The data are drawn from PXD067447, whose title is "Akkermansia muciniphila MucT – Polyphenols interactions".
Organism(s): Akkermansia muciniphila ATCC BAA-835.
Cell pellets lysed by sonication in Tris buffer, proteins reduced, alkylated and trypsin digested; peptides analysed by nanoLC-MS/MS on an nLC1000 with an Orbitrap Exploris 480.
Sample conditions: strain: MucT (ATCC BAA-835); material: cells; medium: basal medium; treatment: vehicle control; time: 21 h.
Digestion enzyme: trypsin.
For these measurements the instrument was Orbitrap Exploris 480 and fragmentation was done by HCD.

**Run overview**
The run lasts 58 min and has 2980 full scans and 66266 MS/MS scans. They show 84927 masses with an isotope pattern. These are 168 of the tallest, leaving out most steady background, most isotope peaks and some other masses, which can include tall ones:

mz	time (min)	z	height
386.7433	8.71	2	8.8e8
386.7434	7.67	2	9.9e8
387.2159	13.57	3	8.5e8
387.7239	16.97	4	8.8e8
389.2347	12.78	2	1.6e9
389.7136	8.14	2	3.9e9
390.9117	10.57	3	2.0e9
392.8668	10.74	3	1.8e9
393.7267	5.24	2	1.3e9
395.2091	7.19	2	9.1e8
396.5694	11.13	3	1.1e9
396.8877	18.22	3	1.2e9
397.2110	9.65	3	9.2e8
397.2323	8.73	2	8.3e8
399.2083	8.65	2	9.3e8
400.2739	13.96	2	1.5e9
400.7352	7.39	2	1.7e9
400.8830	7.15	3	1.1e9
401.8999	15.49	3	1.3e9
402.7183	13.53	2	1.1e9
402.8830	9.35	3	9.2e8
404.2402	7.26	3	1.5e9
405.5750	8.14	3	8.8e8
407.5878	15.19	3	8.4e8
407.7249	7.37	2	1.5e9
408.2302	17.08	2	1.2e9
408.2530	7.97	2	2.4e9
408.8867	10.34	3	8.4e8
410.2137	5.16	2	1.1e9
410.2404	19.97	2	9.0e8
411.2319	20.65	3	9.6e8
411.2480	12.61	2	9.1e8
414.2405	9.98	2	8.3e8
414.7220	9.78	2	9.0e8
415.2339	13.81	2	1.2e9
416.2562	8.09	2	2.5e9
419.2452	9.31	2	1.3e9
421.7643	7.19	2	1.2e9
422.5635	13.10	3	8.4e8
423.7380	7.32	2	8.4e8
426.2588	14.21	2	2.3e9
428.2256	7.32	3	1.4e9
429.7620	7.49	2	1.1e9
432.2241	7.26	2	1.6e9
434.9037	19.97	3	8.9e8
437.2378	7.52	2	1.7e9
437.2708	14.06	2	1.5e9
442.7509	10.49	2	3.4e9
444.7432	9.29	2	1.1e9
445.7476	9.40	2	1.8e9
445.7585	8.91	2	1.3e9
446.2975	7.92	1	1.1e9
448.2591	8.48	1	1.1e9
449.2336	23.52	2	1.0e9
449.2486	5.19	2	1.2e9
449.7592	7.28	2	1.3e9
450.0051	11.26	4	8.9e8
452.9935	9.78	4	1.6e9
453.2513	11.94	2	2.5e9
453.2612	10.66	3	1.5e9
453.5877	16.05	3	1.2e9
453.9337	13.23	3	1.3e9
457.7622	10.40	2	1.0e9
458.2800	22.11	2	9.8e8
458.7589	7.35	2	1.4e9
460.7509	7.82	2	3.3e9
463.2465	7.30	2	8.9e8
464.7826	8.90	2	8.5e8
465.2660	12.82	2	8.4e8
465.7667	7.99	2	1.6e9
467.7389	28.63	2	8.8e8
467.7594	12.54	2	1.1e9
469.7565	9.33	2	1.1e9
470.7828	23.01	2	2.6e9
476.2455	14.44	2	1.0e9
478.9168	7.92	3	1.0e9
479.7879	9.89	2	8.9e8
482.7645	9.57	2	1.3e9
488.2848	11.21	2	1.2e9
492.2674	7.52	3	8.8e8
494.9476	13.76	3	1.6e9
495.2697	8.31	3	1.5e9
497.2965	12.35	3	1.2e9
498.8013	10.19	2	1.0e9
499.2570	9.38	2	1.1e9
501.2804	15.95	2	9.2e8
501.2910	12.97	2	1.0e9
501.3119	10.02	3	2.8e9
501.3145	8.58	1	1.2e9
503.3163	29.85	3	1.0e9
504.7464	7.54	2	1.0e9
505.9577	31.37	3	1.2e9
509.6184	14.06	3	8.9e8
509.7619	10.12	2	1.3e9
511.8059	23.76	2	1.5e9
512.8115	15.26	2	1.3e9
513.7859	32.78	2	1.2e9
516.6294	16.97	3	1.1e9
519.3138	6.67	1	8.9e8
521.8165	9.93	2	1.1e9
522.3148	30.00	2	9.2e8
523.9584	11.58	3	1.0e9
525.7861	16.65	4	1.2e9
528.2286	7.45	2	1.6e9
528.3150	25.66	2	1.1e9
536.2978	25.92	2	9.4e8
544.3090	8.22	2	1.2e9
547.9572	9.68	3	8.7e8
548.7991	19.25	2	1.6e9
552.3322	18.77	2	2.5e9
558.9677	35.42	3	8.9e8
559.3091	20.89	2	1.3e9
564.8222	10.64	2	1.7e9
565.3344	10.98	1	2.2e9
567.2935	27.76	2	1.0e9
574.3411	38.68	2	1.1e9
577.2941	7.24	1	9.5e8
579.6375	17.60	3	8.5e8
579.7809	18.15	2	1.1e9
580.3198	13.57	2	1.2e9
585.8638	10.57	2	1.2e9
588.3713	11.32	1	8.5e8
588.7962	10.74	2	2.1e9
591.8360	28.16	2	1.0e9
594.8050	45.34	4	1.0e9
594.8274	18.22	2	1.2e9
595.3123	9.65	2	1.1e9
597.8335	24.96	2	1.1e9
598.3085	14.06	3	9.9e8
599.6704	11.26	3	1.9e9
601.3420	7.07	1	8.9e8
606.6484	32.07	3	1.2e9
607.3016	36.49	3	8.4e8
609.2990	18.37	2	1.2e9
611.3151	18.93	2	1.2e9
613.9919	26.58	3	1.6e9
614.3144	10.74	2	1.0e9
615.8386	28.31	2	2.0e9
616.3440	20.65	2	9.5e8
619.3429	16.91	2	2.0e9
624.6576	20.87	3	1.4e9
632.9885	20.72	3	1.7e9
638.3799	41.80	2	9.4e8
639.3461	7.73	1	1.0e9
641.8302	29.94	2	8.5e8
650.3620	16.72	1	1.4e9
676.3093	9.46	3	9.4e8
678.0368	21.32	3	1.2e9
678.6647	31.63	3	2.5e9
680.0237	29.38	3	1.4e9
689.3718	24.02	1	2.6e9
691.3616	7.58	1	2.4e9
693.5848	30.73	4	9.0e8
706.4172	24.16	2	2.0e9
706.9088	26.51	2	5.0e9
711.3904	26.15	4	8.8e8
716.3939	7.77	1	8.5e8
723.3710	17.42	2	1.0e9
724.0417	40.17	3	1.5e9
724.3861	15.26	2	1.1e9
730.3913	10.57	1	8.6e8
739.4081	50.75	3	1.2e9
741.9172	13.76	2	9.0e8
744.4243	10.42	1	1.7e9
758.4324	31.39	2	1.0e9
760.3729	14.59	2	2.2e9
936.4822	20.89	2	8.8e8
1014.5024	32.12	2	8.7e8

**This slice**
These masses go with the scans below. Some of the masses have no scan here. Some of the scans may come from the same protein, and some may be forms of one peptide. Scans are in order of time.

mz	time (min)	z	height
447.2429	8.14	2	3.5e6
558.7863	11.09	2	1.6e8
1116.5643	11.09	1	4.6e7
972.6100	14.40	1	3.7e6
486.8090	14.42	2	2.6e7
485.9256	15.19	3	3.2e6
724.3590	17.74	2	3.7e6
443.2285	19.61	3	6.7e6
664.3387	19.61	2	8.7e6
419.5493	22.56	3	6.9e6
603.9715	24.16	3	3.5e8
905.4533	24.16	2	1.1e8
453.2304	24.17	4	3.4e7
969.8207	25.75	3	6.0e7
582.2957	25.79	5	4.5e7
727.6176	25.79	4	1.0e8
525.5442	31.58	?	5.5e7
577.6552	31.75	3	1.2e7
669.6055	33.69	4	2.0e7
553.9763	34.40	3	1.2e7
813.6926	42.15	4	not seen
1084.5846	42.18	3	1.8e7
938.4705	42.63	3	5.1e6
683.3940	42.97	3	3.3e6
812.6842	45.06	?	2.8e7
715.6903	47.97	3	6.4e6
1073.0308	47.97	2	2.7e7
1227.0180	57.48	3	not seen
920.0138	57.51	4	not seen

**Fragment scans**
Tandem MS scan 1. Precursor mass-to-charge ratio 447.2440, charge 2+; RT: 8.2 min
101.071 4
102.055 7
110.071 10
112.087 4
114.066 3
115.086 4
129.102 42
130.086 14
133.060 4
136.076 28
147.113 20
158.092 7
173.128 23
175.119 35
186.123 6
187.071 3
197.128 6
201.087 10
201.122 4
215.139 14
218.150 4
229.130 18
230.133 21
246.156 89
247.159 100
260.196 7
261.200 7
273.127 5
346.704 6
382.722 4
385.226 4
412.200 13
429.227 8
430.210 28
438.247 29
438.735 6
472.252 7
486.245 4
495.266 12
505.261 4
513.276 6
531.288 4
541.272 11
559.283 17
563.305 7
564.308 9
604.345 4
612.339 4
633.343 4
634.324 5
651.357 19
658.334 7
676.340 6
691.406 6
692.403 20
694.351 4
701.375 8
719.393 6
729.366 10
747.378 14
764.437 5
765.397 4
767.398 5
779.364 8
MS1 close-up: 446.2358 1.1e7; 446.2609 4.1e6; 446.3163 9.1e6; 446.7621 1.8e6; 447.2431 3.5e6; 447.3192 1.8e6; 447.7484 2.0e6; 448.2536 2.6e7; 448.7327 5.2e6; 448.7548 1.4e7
Leading candidate: ELNRYAK
Match confidence: fairly confident
Annotated peaks: 147.11 [y1], 218.15 [y2], 651.36 [y5], 764.44 [y6], 382.72 [y6^2], 513.28 [b4], 676.34 [b5], 747.38 [b6], 129.10 [y1-18], 130.09 [y1-17], 201.12 [y2-17], 634.32 [y5-17], 495.27 [b4-18], 658.33 [b5-18], 729.37 [b6-18], 102.06 [a1], 215.14 [a2], 438.74 [precursor-17^2], 112.09 [R-17 immonium], 136.08 [Y immonium]

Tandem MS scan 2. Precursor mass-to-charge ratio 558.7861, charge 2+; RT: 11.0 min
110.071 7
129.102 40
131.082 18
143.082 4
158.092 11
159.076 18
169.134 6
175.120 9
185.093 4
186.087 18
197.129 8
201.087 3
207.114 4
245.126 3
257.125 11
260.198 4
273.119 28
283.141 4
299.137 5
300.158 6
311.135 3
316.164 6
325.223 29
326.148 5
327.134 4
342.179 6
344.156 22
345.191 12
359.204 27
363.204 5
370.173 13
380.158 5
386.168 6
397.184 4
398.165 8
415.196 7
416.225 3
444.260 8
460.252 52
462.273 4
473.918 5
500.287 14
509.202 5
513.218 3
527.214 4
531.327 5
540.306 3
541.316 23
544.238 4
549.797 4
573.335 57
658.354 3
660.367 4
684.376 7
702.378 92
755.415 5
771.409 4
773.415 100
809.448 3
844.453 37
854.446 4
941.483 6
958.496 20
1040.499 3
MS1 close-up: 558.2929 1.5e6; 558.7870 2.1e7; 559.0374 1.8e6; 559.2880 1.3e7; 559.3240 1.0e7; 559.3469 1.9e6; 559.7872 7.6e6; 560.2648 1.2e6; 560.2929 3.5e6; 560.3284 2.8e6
Leading candidate: SANAAEITPSR
Match confidence: confident
Annotated peaks: 175.12 [y1], 359.20 [y3], 460.25 [y4], 573.34 [y5], 702.38 [y6], 773.42 [y7], 844.45 [y8], 958.50 [y9], 159.08 [b2], 273.12 [b3], 344.16 [b4], 415.20 [b5], 544.24 [b6], 158.09 [y1-17], 342.18 [y3-17], 326.15 [b4-18], 327.13 [b4-17], 397.18 [b5-18], 398.17 [b5-17], 527.21 [b6-17], 131.08 [a2], 245.13 [a3], 316.16 [a4], 143.08 [int AA], 185.09 [int PS], 186.09 [int AN], 201.09 [int AE], 257.13 [int ANA], 386.17 [int NAAE]

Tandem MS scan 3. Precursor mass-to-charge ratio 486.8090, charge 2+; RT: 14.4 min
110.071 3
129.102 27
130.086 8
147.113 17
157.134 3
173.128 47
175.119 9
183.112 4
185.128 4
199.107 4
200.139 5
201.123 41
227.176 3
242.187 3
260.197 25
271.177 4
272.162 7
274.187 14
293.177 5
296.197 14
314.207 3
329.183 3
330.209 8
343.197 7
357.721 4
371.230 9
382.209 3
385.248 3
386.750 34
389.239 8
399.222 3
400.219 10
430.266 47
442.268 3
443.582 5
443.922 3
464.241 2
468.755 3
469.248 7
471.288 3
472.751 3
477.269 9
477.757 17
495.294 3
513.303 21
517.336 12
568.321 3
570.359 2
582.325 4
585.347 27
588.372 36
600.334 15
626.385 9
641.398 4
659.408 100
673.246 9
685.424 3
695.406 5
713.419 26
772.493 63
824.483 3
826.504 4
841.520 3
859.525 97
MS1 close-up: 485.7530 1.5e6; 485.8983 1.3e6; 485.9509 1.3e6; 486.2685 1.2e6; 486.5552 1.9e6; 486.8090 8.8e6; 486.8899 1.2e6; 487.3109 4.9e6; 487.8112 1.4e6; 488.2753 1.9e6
Leading candidate: ISIAAKEIK
Match confidence: confident
Annotated peaks: 147.11 [y1], 260.20 [y2], 389.24 [y3], 517.34 [y4], 588.37 [y5], 659.41 [y6], 330.21 [y6^2], 772.49 [y7], 386.75 [y7^2], 859.53 [y8], 430.27 [y8^2], 201.12 [b2], 314.21 [b3], 385.25 [b4], 713.42 [b7], 826.50 [b8], 129.10 [y1-18], 130.09 [y1-17], 242.19 [y2-18], 371.23 [y3-18], 570.36 [y5-18], 641.40 [y6-18], 841.52 [y8-18], 183.11 [b2-18], 296.20 [b3-18], 695.41 [b7-18], 173.13 [a2], 685.42 [a7], 157.13 [int IA-28], 185.13 [int IA], 200.14 [int AK], 271.18 [int AAK], 272.16 [int SIA], 329.18 [int AKE], 343.20 [int SIAA], 400.22 [int AAKE], 442.27 [int AKEI]

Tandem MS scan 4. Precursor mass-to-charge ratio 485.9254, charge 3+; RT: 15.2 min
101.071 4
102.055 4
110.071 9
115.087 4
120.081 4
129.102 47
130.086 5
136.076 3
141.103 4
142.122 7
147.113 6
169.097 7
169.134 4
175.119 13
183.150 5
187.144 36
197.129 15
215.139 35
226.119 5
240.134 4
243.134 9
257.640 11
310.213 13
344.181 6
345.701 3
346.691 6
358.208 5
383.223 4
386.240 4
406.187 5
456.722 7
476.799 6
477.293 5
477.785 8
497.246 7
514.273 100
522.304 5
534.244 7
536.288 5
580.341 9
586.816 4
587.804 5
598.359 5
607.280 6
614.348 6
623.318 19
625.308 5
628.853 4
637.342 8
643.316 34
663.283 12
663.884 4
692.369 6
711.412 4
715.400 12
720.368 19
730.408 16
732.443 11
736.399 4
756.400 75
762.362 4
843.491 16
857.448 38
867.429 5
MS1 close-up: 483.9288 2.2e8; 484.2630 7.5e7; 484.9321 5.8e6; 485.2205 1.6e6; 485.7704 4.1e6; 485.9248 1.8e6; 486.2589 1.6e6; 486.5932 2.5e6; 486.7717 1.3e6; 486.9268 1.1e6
Leading candidate: TFRDSLISSC(pam)KK
Match confidence: tentative
Annotated peaks: 147.11 [y1], 536.29 [y4], 623.32 [y5], 736.40 [y6], 607.28 [b5], 720.37 [b6], 129.10 [y1-18], 130.09 [y1-17], 692.37 [a6], 120.08 [F immonium]

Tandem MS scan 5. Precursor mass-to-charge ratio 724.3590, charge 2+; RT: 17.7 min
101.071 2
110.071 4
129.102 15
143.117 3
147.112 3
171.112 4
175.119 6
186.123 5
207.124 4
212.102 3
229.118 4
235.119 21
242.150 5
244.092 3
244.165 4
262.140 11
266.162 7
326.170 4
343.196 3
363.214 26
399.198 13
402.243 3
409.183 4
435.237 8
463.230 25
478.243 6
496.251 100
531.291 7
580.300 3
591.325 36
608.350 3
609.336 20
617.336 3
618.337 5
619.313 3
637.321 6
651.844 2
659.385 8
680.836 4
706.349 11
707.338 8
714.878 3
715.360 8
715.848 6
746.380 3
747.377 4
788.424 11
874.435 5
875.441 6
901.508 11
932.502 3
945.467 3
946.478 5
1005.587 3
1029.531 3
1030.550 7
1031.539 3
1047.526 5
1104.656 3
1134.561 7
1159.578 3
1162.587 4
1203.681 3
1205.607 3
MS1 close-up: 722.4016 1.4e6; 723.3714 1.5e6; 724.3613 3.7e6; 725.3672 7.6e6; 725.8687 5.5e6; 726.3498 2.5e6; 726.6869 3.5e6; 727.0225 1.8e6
Leading candidate: SSNEELEKELNR
Match confidence: confident
Annotated peaks: 175.12 [y1], 402.24 [y3], 531.29 [y4], 659.39 [y5], 788.42 [y6], 901.51 [y7], 1030.55 [y8], 580.30 [y9^2], 637.32 [y10^2], 680.84 [y11^2]
Probable co-eluting peptide: GIAASTAQEAAQTAR, 2+, precursor 723.37. Ions: 171.11 [b2], 242.15 [b3], 617.34 [y6], 746.38 [y7], 874.44 [y8], 945.47 [y9]

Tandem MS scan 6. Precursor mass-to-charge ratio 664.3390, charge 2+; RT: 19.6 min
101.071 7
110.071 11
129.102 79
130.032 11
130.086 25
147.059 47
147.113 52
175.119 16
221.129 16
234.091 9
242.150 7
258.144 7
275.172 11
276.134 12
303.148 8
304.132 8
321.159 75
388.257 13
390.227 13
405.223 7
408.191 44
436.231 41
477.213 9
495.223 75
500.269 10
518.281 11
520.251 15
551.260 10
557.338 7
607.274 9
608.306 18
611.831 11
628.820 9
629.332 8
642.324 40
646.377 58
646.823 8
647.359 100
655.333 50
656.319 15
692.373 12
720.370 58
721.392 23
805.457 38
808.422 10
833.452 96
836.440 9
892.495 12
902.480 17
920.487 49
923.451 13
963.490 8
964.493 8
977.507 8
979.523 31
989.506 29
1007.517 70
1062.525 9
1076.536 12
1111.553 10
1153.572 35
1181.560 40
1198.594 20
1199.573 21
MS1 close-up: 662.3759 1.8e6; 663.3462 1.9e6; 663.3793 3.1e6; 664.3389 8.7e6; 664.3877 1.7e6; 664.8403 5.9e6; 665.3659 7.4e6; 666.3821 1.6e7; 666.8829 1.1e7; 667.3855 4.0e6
Leading candidate: TFRDSLISSC(pam)K
Match confidence: fairly confident
Annotated peaks: 147.11 [y1], 321.16 [y2], 408.19 [y3], 495.22 [y4], 608.31 [y5], 721.39 [y6], 808.42 [y7], 923.45 [y8], 405.22 [b3], 520.25 [b4], 720.37 [b6], 833.45 [b7], 920.49 [b8], 1007.52 [b9], 1181.56 [b10], 129.10 [y1-18], 130.09 [y1-17], 303.15 [y2-18], 304.13 [y2-17], 477.21 [y4-18], 1062.53 [y9-17], 902.48 [b8-18], 989.51 [b9-18], 221.13 [a2], 692.37 [a6], 805.46 [a7], 979.52 [a9], 1153.57 [a10], 655.33 [precursor-18^2]

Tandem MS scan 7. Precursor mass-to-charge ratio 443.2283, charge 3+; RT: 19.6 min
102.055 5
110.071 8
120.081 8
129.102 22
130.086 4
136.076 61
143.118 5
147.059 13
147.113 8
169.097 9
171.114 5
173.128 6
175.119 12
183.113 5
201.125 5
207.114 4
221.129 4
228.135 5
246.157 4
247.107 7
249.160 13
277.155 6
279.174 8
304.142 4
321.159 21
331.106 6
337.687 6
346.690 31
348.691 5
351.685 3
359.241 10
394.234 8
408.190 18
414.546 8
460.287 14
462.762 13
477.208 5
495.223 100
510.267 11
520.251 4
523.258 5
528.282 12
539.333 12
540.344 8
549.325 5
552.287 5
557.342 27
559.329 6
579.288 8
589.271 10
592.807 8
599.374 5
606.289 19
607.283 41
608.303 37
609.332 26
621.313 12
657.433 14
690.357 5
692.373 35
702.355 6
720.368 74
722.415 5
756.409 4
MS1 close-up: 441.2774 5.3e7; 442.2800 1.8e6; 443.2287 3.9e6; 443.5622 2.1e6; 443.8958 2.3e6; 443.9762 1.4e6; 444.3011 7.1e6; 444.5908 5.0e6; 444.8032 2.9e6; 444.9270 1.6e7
Same neutral mass as scan 6, at another charge and at about the same time. Recurring here: scan 6's b4, b6, y1, y2, y3, y4 and y5.
Leading candidate: TFRDSLISSC(pam)K
Match confidence: fairly confident
Annotated peaks: 147.11 [y1], 321.16 [y2], 408.19 [y3], 495.22 [y4], 608.30 [y5], 520.25 [b4], 607.28 [b5], 304.14 [b5^2], 720.37 [b6], 129.10 [y1-18], 130.09 [y1-17], 477.21 [y4-18], 589.27 [b5-18], 702.36 [b6-18], 351.69 [b6-18^2], 221.13 [a2], 579.29 [a5], 692.37 [a6], 120.08 [F immonium]

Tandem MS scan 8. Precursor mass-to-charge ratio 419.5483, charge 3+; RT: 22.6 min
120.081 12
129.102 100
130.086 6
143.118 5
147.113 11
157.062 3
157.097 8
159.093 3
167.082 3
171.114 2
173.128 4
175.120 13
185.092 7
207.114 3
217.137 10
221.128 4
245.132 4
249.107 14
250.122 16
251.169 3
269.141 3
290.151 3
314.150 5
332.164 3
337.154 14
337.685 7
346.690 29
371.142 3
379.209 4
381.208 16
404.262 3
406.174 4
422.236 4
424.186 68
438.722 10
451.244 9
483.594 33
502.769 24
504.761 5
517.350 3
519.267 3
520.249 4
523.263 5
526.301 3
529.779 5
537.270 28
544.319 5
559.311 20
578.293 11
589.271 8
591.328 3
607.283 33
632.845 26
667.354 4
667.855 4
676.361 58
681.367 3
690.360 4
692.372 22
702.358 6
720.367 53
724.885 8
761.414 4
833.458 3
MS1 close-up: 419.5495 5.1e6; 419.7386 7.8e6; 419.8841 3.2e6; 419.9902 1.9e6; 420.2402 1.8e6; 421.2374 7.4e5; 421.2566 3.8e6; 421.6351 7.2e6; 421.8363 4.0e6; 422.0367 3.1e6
Against scan 7, this peptide measures about 71.04 Da lighter. Recurring here: scan 7's b4, b5, b6 and y1. Moved by the same mass: scan 7's y2 to 250.12, y3 to 337.15, y4 to 424.19, y5 to 537.27.
Leading candidate: TFRDSLISSCK
Match confidence: confident
Annotated peaks: 147.11 [y1], 250.12 [y2], 337.15 [y3], 424.19 [y4], 537.27 [y5], 269.14 [y5^2], 504.76 [y9^2], 578.29 [y10^2], 520.25 [b4], 607.28 [b5], 720.37 [b6], 833.46 [b7], 129.10 [y1-18], 130.09 [y1-17], 406.17 [y4-18], 589.27 [b5-18], 702.36 [b6-18], 221.13 [a2], 692.37 [a6], 120.08 [F immonium]

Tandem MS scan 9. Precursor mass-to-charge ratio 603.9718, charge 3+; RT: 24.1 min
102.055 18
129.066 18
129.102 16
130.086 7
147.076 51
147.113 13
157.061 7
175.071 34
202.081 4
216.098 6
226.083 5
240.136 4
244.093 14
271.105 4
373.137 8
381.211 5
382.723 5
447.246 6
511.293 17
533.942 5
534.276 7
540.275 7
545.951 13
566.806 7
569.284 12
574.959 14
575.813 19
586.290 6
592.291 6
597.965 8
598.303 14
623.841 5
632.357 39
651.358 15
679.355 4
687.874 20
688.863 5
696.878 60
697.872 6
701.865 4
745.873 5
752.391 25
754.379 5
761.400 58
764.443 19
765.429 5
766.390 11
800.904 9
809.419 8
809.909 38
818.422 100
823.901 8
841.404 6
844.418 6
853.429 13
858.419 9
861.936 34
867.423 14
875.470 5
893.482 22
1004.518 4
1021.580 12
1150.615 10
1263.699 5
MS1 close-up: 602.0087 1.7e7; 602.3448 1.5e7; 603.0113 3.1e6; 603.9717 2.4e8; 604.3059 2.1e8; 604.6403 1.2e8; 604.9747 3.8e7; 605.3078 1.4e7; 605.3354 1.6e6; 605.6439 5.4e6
Compared with scan 5, the neutral mass is about 362.19 Da heavier. Shifted by that mass: scan 5's y3 to 764.44 (y6 here), y4 to 893.48 (y7 here), y5 to 1021.58 (y8 here), y6 to 1150.62 (y9 here), y7 to 1263.70 (y10 here).
Leading candidate: SSNEELEKELNRYAK
Match confidence: confident
Annotated peaks: 147.11 [y1], 381.21 [y3], 651.36 [y5], 764.44 [y6], 382.72 [y6^2], 893.48 [y7], 447.25 [y7^2], 1021.58 [y8], 511.29 [y8^2], 1150.62 [y9], 575.81 [y9^2], 1263.70 [y10], 632.36 [y10^2], 696.88 [y11^2], 761.40 [y12^2], 818.42 [y13^2], 545.95 [y13^3], 861.94 [y14^2], 574.96 [y14^3], 175.07 [b2], 129.10 [y1-18], 130.09 [y1-17], 875.47 [y7-18], 566.81 [y9-18^2], 623.84 [y10-17^2], 687.87 [y11-18^2], 752.39 [y12-18^2], 809.42 [y13-18^2], 809.91 [y13-17^2], 853.43 [y14-17^2], 157.06 [b2-18], 271.11 [b3-18], 147.08 [a2], 597.97 [precursor-18^3], 202.08 [int SN], 216.10 [int NE-28], 226.08 [int NE-18], 244.09 [int NE], 373.14 [int NEE], 102.06 [E immonium], 598.30 [precursor-18^3 isotope]

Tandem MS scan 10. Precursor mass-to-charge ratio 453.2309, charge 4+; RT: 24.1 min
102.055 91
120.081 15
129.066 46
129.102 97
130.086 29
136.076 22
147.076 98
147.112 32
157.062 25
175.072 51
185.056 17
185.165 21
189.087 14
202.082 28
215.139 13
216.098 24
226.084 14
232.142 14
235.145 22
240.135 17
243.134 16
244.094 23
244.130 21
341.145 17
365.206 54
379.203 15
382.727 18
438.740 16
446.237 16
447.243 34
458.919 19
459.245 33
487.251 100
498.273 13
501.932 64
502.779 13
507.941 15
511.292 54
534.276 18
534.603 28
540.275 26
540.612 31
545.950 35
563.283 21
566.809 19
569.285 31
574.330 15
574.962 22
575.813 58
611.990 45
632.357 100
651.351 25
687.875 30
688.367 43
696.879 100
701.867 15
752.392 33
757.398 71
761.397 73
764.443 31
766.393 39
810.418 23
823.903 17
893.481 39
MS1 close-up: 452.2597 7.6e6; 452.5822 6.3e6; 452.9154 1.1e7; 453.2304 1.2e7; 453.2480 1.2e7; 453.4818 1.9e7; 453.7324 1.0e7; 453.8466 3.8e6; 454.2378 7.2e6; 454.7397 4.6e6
The same neutral mass as scan 9, in a different charge state and at about the same time. Shared peaks include that scan's y7^2, y8^2, y9^2, y10^2, y11^2, y12^2, y13^3 and y14^3.
Leading candidate: SSNEELEKELNRYAK
Match confidence: confident
Annotated peaks: 147.11 [y1], 651.35 [y5], 764.44 [y6], 382.73 [y6^2], 893.48 [y7], 447.24 [y7^2], 511.29 [y8^2], 575.81 [y9^2], 632.36 [y10^2], 696.88 [y11^2], 761.40 [y12^2], 507.94 [y12^3], 545.95 [y13^3], 574.96 [y14^3], 175.07 [b2], 129.10 [y1-18], 130.09 [y1-17], 438.74 [y7-17^2], 502.78 [y8-17^2], 566.81 [y9-18^2], 687.88 [y11-18^2], 688.37 [y11-17^2], 752.39 [y12-18^2], 157.06 [b2-18], 823.90 [b14-17^2], 147.08 [a2], 202.08 [int SN], 215.14 [int EL-28], 216.10 [int NE-28], 226.08 [int NE-18], 243.13 [int EL], 244.09 [int NE], 102.06 [E immonium], 136.08 [Y immonium]

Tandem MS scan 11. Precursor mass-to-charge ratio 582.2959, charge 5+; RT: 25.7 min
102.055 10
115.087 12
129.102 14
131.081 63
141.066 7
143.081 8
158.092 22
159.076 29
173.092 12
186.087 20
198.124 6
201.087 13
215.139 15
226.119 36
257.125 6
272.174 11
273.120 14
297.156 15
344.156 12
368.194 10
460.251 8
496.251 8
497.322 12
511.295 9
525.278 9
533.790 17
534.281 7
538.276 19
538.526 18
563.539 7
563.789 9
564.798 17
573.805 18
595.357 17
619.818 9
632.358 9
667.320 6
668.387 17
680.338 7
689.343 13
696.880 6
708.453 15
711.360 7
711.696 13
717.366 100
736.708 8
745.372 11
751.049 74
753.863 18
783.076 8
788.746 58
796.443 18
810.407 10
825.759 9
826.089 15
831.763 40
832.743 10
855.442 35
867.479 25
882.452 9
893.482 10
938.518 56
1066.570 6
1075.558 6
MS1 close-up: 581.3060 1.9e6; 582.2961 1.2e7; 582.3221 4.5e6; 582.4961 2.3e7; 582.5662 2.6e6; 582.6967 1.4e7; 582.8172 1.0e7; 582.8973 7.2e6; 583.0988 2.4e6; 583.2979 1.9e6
Compared with scan 10, the neutral mass is about 1097.55 Da heavier. The peaks in common include scan 10's y7, y8^2, y10^2 and y11^2.
Leading candidate: SANAAEITPSRSSNEELEKELNRYAK
Match confidence: fairly confident
Annotated peaks: 893.48 [y7], 511.30 [y8^2], 632.36 [y10^2], 696.88 [y11^2], 1075.56 [y18^2], 717.37 [y18^3], 751.05 [y19^3], 788.75 [y20^3], 831.76 [y21^3], 855.44 [y22^3], 159.08 [b2], 273.12 [b3], 344.16 [b4], 129.10 [y1-18], 141.07 [b2-18], 131.08 [a2], 115.09 [int AA-28], 143.08 [int AA], 158.09 [int AN-28], 173.09 [int AE-28], 186.09 [int AN], 201.09 [int AE], 215.14 [int IT], 257.13 [int ANA], 102.06 [E immonium]

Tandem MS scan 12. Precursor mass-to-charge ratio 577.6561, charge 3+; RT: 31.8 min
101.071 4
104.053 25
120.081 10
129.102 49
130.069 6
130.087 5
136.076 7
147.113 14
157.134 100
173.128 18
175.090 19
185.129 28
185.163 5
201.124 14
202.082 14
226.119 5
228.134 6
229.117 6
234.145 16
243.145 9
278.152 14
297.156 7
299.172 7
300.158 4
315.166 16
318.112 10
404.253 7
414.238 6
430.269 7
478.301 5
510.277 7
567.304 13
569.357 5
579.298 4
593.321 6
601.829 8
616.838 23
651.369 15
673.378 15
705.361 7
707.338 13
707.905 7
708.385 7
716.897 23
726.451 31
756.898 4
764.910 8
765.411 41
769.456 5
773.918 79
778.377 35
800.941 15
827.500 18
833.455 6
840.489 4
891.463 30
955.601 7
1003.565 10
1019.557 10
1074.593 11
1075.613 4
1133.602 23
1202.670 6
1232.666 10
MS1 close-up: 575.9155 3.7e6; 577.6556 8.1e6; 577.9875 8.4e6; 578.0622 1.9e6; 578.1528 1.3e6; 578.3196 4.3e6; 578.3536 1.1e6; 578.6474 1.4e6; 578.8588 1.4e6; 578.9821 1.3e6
Leading candidate: AINSLVNKLAEC(pam)GLSK
Match confidence: leaning
Annotated peaks: 147.11 [y1], 234.15 [y2], 404.25 [y4], 707.34 [y6], 778.38 [y7], 891.46 [y8], 1019.56 [y9], 510.28 [y9^2], 1133.60 [y10], 567.30 [y10^2], 1232.67 [y11], 616.84 [y11^2], 673.38 [y12^2], 716.90 [y13^2], 773.92 [y14^2], 185.13 [b2], 299.17 [b3], 840.49 [b8], 129.10 [y1-18], 130.09 [y1-17], 708.39 [y13-17^2], 764.91 [y14-18^2], 765.41 [y14-17^2], 157.13 [a2], 173.13 [int SL-28], 201.12 [int SL], 202.08 [int NS], 228.13 [int IN], 243.15 [int NK], 297.16 [int INS-18], 315.17 [int INS], 414.24 [int NSLV]

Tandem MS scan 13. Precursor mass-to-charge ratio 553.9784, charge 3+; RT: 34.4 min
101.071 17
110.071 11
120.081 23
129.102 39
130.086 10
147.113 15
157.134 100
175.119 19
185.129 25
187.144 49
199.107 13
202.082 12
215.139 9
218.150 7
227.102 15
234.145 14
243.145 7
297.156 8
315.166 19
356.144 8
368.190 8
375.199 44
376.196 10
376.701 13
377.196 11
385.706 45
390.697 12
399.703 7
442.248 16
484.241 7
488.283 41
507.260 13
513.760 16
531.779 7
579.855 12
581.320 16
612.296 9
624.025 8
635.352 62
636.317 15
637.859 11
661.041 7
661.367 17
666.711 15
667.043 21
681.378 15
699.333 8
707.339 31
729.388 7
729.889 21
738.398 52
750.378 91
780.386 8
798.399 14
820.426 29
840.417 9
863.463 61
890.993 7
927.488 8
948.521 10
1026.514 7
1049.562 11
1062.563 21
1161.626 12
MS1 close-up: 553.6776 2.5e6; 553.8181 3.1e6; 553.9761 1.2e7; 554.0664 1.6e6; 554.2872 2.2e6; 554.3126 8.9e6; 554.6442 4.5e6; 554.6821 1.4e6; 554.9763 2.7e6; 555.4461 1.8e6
Leading candidate: AINSLVNKLAECGLSK
Match confidence: confident
Annotated peaks: 147.11 [y1], 234.15 [y2], 507.26 [y5], 707.34 [y7], 820.43 [y8], 948.52 [y9], 1062.56 [y10], 531.78 [y10^2], 1161.63 [y11], 581.32 [y11^2], 637.86 [y12^2], 681.38 [y13^2], 738.40 [y14^2], 185.13 [b2], 129.10 [y1-18], 130.09 [y1-17], 729.39 [y14-18^2], 729.89 [y14-17^2], 368.19 [b4-18], 157.13 [a2], 297.16 [int INS-18], 315.17 [int INS]

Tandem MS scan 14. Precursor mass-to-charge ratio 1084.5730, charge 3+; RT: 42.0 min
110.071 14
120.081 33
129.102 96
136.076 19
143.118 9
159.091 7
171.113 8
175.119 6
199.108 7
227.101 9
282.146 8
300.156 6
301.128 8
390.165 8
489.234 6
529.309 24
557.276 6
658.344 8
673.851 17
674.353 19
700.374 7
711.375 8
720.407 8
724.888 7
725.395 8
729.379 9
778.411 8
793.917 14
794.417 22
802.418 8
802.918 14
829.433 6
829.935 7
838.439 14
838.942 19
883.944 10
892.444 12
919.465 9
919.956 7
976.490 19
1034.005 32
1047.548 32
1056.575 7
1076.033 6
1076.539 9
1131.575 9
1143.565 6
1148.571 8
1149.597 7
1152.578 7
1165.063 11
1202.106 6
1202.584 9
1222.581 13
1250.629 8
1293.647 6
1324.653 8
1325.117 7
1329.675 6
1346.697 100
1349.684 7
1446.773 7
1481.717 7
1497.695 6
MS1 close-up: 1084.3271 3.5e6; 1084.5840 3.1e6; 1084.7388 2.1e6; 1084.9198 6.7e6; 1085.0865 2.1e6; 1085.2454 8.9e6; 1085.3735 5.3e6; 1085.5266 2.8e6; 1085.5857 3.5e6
Leading candidate: AVGSLETAYKPFLASSALVPTTPTAFQNELK
Match confidence: fairly confident
Annotated peaks: 778.41 [y6], 1047.55 [y9], 1346.70 [y12], 673.85 [y12^2], 171.11 [b2], 658.34 [b7], 729.38 [b8], 892.44 [b9], 724.89 [b14^2], 129.10 [y1-18], 1131.58 [y10-17], 1329.68 [y12-17], 802.92 [b16-18^2], 838.44 [b17-18^2], 143.12 [a2], 282.15 [int PTT-18], 300.16 [int PTT], 120.08 [F immonium], 136.08 [Y immonium], 674.35 [y12^2 isotope], 725.40 [b14^2 isotope], 838.94 [b17-18^2 isotope]

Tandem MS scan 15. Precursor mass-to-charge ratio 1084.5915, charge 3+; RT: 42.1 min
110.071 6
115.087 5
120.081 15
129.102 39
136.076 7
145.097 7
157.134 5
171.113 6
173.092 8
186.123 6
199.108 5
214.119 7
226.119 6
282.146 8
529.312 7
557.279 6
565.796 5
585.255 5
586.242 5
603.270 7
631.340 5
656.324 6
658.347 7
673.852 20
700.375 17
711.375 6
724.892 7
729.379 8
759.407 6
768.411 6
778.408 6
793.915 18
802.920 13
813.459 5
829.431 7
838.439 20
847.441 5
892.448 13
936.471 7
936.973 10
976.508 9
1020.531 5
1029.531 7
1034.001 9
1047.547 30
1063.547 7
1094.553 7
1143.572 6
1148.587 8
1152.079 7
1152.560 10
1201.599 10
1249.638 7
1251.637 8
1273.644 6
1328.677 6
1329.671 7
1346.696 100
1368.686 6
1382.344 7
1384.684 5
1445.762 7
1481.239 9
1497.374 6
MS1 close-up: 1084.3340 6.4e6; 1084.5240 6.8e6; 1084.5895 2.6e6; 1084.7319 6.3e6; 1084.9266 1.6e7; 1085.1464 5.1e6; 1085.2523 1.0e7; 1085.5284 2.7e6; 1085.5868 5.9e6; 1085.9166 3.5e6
The same precursor as scan 14 and at about the same time. Recurring here: scan 14's b7, b8, b9, b14^2, y6, y9, y12 and y12^2.
Leading candidate: AVGSLETAYKPFLASSALVPTTPTAFQNELK
Match confidence: fairly confident
Annotated peaks: 631.34 [y5], 778.41 [y6], 1047.55 [y9], 1148.59 [y10], 1249.64 [y11], 1346.70 [y12], 673.85 [y12^2], 1445.76 [y13], 171.11 [b2], 658.35 [b7], 729.38 [b8], 892.45 [b9], 1020.53 [b10], 724.89 [b14^2], 768.41 [b15^2], 847.44 [b17^2], 129.10 [y1-18], 1029.53 [y9-18], 565.80 [y10-18^2], 1328.68 [y12-18], 1329.67 [y12-17], 711.38 [b8-18], 759.41 [b15-18^2], 802.92 [b16-18^2], 838.44 [b17-18^2], 145.10 [int TA-28], 173.09 [int TA], 199.11 [int PT], 120.08 [F immonium], 136.08 [Y immonium]

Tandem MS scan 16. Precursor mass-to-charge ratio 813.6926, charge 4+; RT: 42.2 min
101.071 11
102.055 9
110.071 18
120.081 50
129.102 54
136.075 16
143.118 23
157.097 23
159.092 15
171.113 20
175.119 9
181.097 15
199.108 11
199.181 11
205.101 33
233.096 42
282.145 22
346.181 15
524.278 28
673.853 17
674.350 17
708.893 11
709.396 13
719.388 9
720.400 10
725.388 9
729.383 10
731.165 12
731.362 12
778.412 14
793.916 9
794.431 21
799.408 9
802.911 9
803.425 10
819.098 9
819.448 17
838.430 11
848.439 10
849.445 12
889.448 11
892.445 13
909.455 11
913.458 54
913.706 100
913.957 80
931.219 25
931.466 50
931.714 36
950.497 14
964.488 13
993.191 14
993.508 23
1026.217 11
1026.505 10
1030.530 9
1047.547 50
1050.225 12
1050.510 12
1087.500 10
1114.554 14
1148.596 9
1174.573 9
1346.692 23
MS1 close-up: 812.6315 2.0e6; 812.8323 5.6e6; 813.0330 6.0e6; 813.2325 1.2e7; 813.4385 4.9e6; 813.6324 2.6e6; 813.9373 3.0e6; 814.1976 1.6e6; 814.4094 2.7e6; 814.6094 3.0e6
The same neutral mass as scan 15, in a different charge state and at about the same time. Recurring here: scan 15's b2, b8, b9, y6, y9, y10, y12 and y12^2.
Leading candidate: AVGSLETAYKPFLASSALVPTTPTAFQNELK
Match confidence: fairly confident
Annotated peaks: 778.41 [y6], 849.45 [y7], 950.50 [y8], 1047.55 [y9], 524.28 [y9^2], 1148.60 [y10], 1346.69 [y12], 673.85 [y12^2], 171.11 [b2], 729.38 [b8], 892.45 [b9], 129.10 [y1-18], 1030.53 [y9-17], 143.12 [a2], 101.07 [Q immonium], 102.06 [E immonium], 120.08 [F immonium], 136.08 [Y immonium], 674.35 [y12^2 isotope]

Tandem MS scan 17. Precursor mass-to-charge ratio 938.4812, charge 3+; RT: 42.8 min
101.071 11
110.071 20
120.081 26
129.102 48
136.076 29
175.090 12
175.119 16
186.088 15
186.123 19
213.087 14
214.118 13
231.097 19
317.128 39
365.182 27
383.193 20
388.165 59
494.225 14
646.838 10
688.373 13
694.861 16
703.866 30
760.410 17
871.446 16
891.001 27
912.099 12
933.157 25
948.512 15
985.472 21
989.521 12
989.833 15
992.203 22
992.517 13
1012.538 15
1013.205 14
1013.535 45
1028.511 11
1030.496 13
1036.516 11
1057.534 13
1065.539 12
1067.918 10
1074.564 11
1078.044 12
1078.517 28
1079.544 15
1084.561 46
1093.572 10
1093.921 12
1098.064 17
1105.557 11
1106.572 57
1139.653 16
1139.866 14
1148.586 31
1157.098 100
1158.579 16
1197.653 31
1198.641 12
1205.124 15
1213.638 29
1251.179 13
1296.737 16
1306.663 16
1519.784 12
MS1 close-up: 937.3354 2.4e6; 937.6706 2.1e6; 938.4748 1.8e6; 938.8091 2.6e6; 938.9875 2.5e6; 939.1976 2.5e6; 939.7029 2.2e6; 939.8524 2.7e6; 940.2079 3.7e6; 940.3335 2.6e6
Leading candidate: AMNAITGMQDYLFTVNSIRIRNER
Match confidence: fairly confident
Annotated peaks: 175.12 [y1], 891.00 [y14^2], 948.51 [y15^2], 1012.54 [y16^2], 1106.57 [y18^2], 1157.10 [y19^2], 1213.64 [y20^2], 317.13 [b3], 388.17 [b4], 1139.65 [y9-18], 1098.06 [y18-17^2], 1148.59 [y19-17^2], 1205.12 [y20-17^2], 175.09 [a2], 101.07 [Q immonium], 120.08 [F immonium], 136.08 [Y immonium]

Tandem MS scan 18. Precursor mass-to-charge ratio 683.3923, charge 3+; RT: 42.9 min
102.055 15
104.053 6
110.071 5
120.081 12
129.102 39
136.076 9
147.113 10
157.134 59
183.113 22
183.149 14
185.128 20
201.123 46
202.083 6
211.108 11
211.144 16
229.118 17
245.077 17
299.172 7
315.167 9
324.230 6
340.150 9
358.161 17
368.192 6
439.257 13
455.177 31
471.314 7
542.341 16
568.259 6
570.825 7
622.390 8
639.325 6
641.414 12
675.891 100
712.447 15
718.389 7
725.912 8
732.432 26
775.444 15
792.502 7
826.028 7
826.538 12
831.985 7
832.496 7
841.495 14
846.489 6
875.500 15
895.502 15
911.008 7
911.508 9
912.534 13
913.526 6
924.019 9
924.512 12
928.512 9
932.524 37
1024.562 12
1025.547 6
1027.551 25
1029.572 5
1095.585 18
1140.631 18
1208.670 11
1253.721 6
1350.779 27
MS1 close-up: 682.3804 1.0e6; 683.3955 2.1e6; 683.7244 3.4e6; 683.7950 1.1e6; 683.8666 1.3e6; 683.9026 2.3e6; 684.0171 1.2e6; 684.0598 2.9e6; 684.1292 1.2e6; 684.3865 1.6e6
Against scan 13, this peptide measures about 388.24 Da heavier. Shared peaks include that scan's b2 and y1. Shifted by that mass, divided by the ion's charge: that scan's y2 to 622.39 (y5 here), y5 to 895.50 (y8 here), y7 to 1095.59 (y10 here), y8 to 1208.67 (y11 here), y10^2 to 725.91 (y13^2 here).
Leading candidate: AINSLVNKLAECGLSKFIK
Match confidence: confident
Annotated peaks: 147.11 [y1], 622.39 [y5], 792.50 [y7], 895.50 [y8], 1024.56 [y9], 1095.59 [y10], 1208.67 [y11], 725.91 [y13^2], 775.44 [y14^2], 831.99 [y15^2], 875.50 [y16^2], 932.52 [y17^2], 185.13 [b2], 299.17 [b3], 129.10 [y1-18], 439.26 [y8-18^2], 924.02 [y17-17^2], 368.19 [b4-18], 157.13 [a2], 315.17 [int INS], 102.06 [E immonium], 120.08 [F immonium]
Probable co-eluting peptide: EVEDLLPLLDAEAVAARPK, 3+, precursor 683.71. Ions: 229.12 [b2], 358.16 [b3], 542.34 [y5], 641.41 [y6], 712.45 [y7], 841.50 [y8], 1027.55 [y10], 1140.63 [y11], 1253.72 [y12], 1350.78 [y13]

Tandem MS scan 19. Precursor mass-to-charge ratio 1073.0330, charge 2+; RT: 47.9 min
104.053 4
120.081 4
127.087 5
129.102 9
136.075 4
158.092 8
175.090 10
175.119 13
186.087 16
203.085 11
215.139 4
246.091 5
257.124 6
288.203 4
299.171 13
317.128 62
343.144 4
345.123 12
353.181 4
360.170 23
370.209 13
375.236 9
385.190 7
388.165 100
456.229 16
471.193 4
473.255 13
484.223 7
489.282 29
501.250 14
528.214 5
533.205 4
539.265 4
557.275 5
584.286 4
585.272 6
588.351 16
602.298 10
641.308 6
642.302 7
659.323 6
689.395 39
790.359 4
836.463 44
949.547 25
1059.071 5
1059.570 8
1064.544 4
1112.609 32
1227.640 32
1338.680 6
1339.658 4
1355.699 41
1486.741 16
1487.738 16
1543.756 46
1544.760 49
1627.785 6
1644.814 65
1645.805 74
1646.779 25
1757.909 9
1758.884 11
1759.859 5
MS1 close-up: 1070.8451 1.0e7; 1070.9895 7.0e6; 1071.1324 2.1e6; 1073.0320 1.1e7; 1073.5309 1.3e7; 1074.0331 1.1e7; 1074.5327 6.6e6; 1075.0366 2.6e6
Relative to scan 17, this peptide measures about 668.37 Da lighter. Recurring here: scan 17's b3, b4 and y1.
Leading candidate: AMNAITGMQDYLFTVNSIR
Match confidence: confident
Annotated peaks: 175.12 [y1], 288.20 [y2], 375.24 [y3], 489.28 [y4], 588.35 [y5], 689.40 [y6], 836.46 [y7], 949.55 [y8], 1112.61 [y9], 1227.64 [y10], 1355.70 [y11], 1486.74 [y12], 1543.76 [y13], 1644.81 [y14], 1757.91 [y15], 203.09 [b2], 317.13 [b3], 388.17 [b4], 501.25 [b5], 602.30 [b6], 659.32 [b7], 790.36 [b8], 158.09 [y1-17], 1338.68 [y11-17], 1627.79 [y14-17], 484.22 [b5-17], 584.29 [b6-18], 585.27 [b6-17], 641.31 [b7-18], 175.09 [a2], 360.17 [a4], 473.26 [a5], 186.09 [int NA], 215.14 [int IT], 246.09 [int MN], 299.17 [int NAI], 104.05 [M immonium], 120.08 [F immonium], 136.08 [Y immonium], 1487.74 [y12 isotope], 1544.76 [y13 isotope], 1645.81 [y14 isotope]

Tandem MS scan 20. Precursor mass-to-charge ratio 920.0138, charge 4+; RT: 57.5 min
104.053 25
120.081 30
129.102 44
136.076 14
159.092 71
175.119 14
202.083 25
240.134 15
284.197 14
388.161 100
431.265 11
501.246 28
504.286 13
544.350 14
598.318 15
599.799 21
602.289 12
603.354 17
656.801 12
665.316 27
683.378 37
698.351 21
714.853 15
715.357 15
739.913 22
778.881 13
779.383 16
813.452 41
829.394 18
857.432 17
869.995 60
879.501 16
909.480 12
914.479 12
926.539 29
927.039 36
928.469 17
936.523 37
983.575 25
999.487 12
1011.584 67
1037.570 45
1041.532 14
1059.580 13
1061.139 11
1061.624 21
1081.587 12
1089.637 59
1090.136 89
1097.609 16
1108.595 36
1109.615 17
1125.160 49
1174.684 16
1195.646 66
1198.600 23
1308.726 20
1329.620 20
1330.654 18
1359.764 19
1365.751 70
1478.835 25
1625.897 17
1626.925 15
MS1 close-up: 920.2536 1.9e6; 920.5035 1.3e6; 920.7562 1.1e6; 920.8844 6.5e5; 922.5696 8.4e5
Leading candidate: SNWITDNKPAAMVAGVGLLLFLGLSATGYIVNSKR
Match confidence: fairly confident
Annotated peaks: 175.12 [y1], 504.29 [y4], 603.35 [y5], 879.50 [y7], 936.52 [y8], 1037.57 [y9], 1108.60 [y10], 1195.65 [y11], 598.32 [y11^2], 1308.73 [y12], 1365.75 [y13], 683.38 [y13^2], 1478.84 [y14], 739.91 [y14^2], 1625.90 [y15], 813.45 [y15^2], 870.00 [y16^2], 926.54 [y17^2], 1011.58 [y19^2], 1061.14 [y20^2], 1089.64 [y21^2], 1125.16 [y22^2], 1174.68 [y23^2], 1359.76 [y27^2], 1059.58 [y31^3], 202.08 [b2], 388.16 [b3], 501.25 [b4], 602.29 [b5], 1198.60 [b11], 599.80 [b11^2], 1329.62 [b12], 665.32 [b12^2], 714.85 [b13^2], 778.88 [b15^2], 656.80 [b12-17^2], 240.13 [int PAA], 284.20 [int GLL], 431.27 [int LFLG], 104.05 [M immonium], 120.08 [F immonium], 136.08 [Y immonium], 159.09 [W immonium], 715.36 [b13^2 isotope], 779.38 [b15^2 isotope], 927.04 [y17^2 isotope], 1090.14 [y21^2 isotope]

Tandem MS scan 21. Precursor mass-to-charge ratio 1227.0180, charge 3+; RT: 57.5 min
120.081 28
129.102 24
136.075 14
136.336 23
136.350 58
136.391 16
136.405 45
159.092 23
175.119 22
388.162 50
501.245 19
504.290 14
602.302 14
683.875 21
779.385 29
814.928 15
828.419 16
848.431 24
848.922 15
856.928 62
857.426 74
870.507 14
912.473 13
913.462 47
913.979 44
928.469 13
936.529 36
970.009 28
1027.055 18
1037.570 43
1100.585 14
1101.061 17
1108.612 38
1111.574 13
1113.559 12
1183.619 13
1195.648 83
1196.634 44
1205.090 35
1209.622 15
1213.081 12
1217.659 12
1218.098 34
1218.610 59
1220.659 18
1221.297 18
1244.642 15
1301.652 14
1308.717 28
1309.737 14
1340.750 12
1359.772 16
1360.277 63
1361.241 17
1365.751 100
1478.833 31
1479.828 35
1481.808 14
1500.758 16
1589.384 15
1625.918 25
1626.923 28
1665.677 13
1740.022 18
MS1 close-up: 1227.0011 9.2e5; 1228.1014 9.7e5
Leading candidate: SNWITDNKPAAMVAGVGLLLFLGLSATGYIVNSKR via the M+2 peak
Match confidence: fairly confident
Annotated peaks: 175.12 [y1], 504.29 [y4], 936.53 [y8], 1037.57 [y9], 1108.61 [y10], 1195.65 [y11], 1308.72 [y12], 1365.75 [y13], 1478.83 [y14], 1625.92 [y15], 1359.77 [y27^2], 388.16 [b3], 501.25 [b4], 828.42 [b16^2], 856.93 [b17^2], 913.46 [b18^2], 970.01 [b19^2], 1220.66 [precursor-17^3], 120.08 [F immonium], 136.08 [Y immonium], 159.09 [W immonium], 857.43 [b17^2 isotope], 1360.28 [y27^2 isotope], 1479.83 [y14 isotope], 1626.92 [y15 isotope]

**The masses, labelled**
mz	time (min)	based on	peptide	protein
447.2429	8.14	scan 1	ELNRYAK	Uncharacterized protein (B2UR41)
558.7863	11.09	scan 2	SANAAEITPSR	Uncharacterized protein (B2UR41)
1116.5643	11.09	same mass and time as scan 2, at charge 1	SANAAEITPSR	Uncharacterized protein (B2UR41)
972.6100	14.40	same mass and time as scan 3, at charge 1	ISIAAKEIK	Uncharacterized protein (B2UR41)
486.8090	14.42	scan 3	ISIAAKEIK	Uncharacterized protein (B2UR41)
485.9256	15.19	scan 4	TFRDSLISSC(pam)KK (only a guess)	Uncharacterized protein (B2UR41), if the peptide is right
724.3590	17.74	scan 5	SSNEELEKELNR	Uncharacterized protein (B2UR41)
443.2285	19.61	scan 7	TFRDSLISSC(pam)K	Uncharacterized protein (B2UR41)
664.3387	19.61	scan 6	TFRDSLISSC(pam)K	Uncharacterized protein (B2UR41)
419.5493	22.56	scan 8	TFRDSLISSCK	Uncharacterized protein (B2UR41)
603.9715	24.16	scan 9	SSNEELEKELNRYAK	Uncharacterized protein (B2UR41)
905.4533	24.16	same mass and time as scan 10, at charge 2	SSNEELEKELNRYAK	Uncharacterized protein (B2UR41)
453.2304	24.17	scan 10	SSNEELEKELNRYAK	Uncharacterized protein (B2UR41)
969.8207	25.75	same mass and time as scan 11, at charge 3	SANAAEITPSRSSNEELEKELNRYAK	Uncharacterized protein (B2UR41)
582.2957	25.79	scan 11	SANAAEITPSRSSNEELEKELNRYAK	Uncharacterized protein (B2UR41)
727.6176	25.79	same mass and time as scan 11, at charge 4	SANAAEITPSRSSNEELEKELNRYAK	Uncharacterized protein (B2UR41)
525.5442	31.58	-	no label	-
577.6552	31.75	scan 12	AINSLVNKLAEC(pam)GLSK (uncertain)	Uncharacterized protein (B2UR41), if the peptide is right
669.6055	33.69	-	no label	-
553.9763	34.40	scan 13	AINSLVNKLAECGLSK	Uncharacterized protein (B2UR41)
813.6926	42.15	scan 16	AVGSLETAYKPFLASSALVPTTPTAFQNELK	Uncharacterized protein (B2UR41)
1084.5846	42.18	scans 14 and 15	AVGSLETAYKPFLASSALVPTTPTAFQNELK	Uncharacterized protein (B2UR41)
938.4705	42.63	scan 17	AMNAITGMQDYLFTVNSIRIRNER	Uncharacterized protein (B2UR41)
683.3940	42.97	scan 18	AINSLVNKLAECGLSKFIK	Uncharacterized protein (B2UR41)
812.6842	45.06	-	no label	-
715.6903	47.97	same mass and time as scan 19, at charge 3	AMNAITGMQDYLFTVNSIR	Uncharacterized protein (B2UR41)
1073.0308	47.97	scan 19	AMNAITGMQDYLFTVNSIR	Uncharacterized protein (B2UR41)
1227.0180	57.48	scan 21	SNWITDNKPAAMVAGVGLLLFLGLSATGYIVNSKR via the M+2 peak	Uncharacterized protein (B2UR41)
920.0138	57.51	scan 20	SNWITDNKPAAMVAGVGLLLFLGLSATGYIVNSKR	Uncharacterized protein (B2UR41)

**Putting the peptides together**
- Scans 1, 2, 3, 5, 6, 7, 8, 9, 10, 11, 13, 14, 15, 16, 17, 18, 19, 20 and 21: 13 peptides of Uncharacterized protein (Amuc_1100, B2UR41). These scans cover residues 2-36, 43-119, 156-174 and 219-242 of its 317 residues. Scans 4 and 12 may belong here too.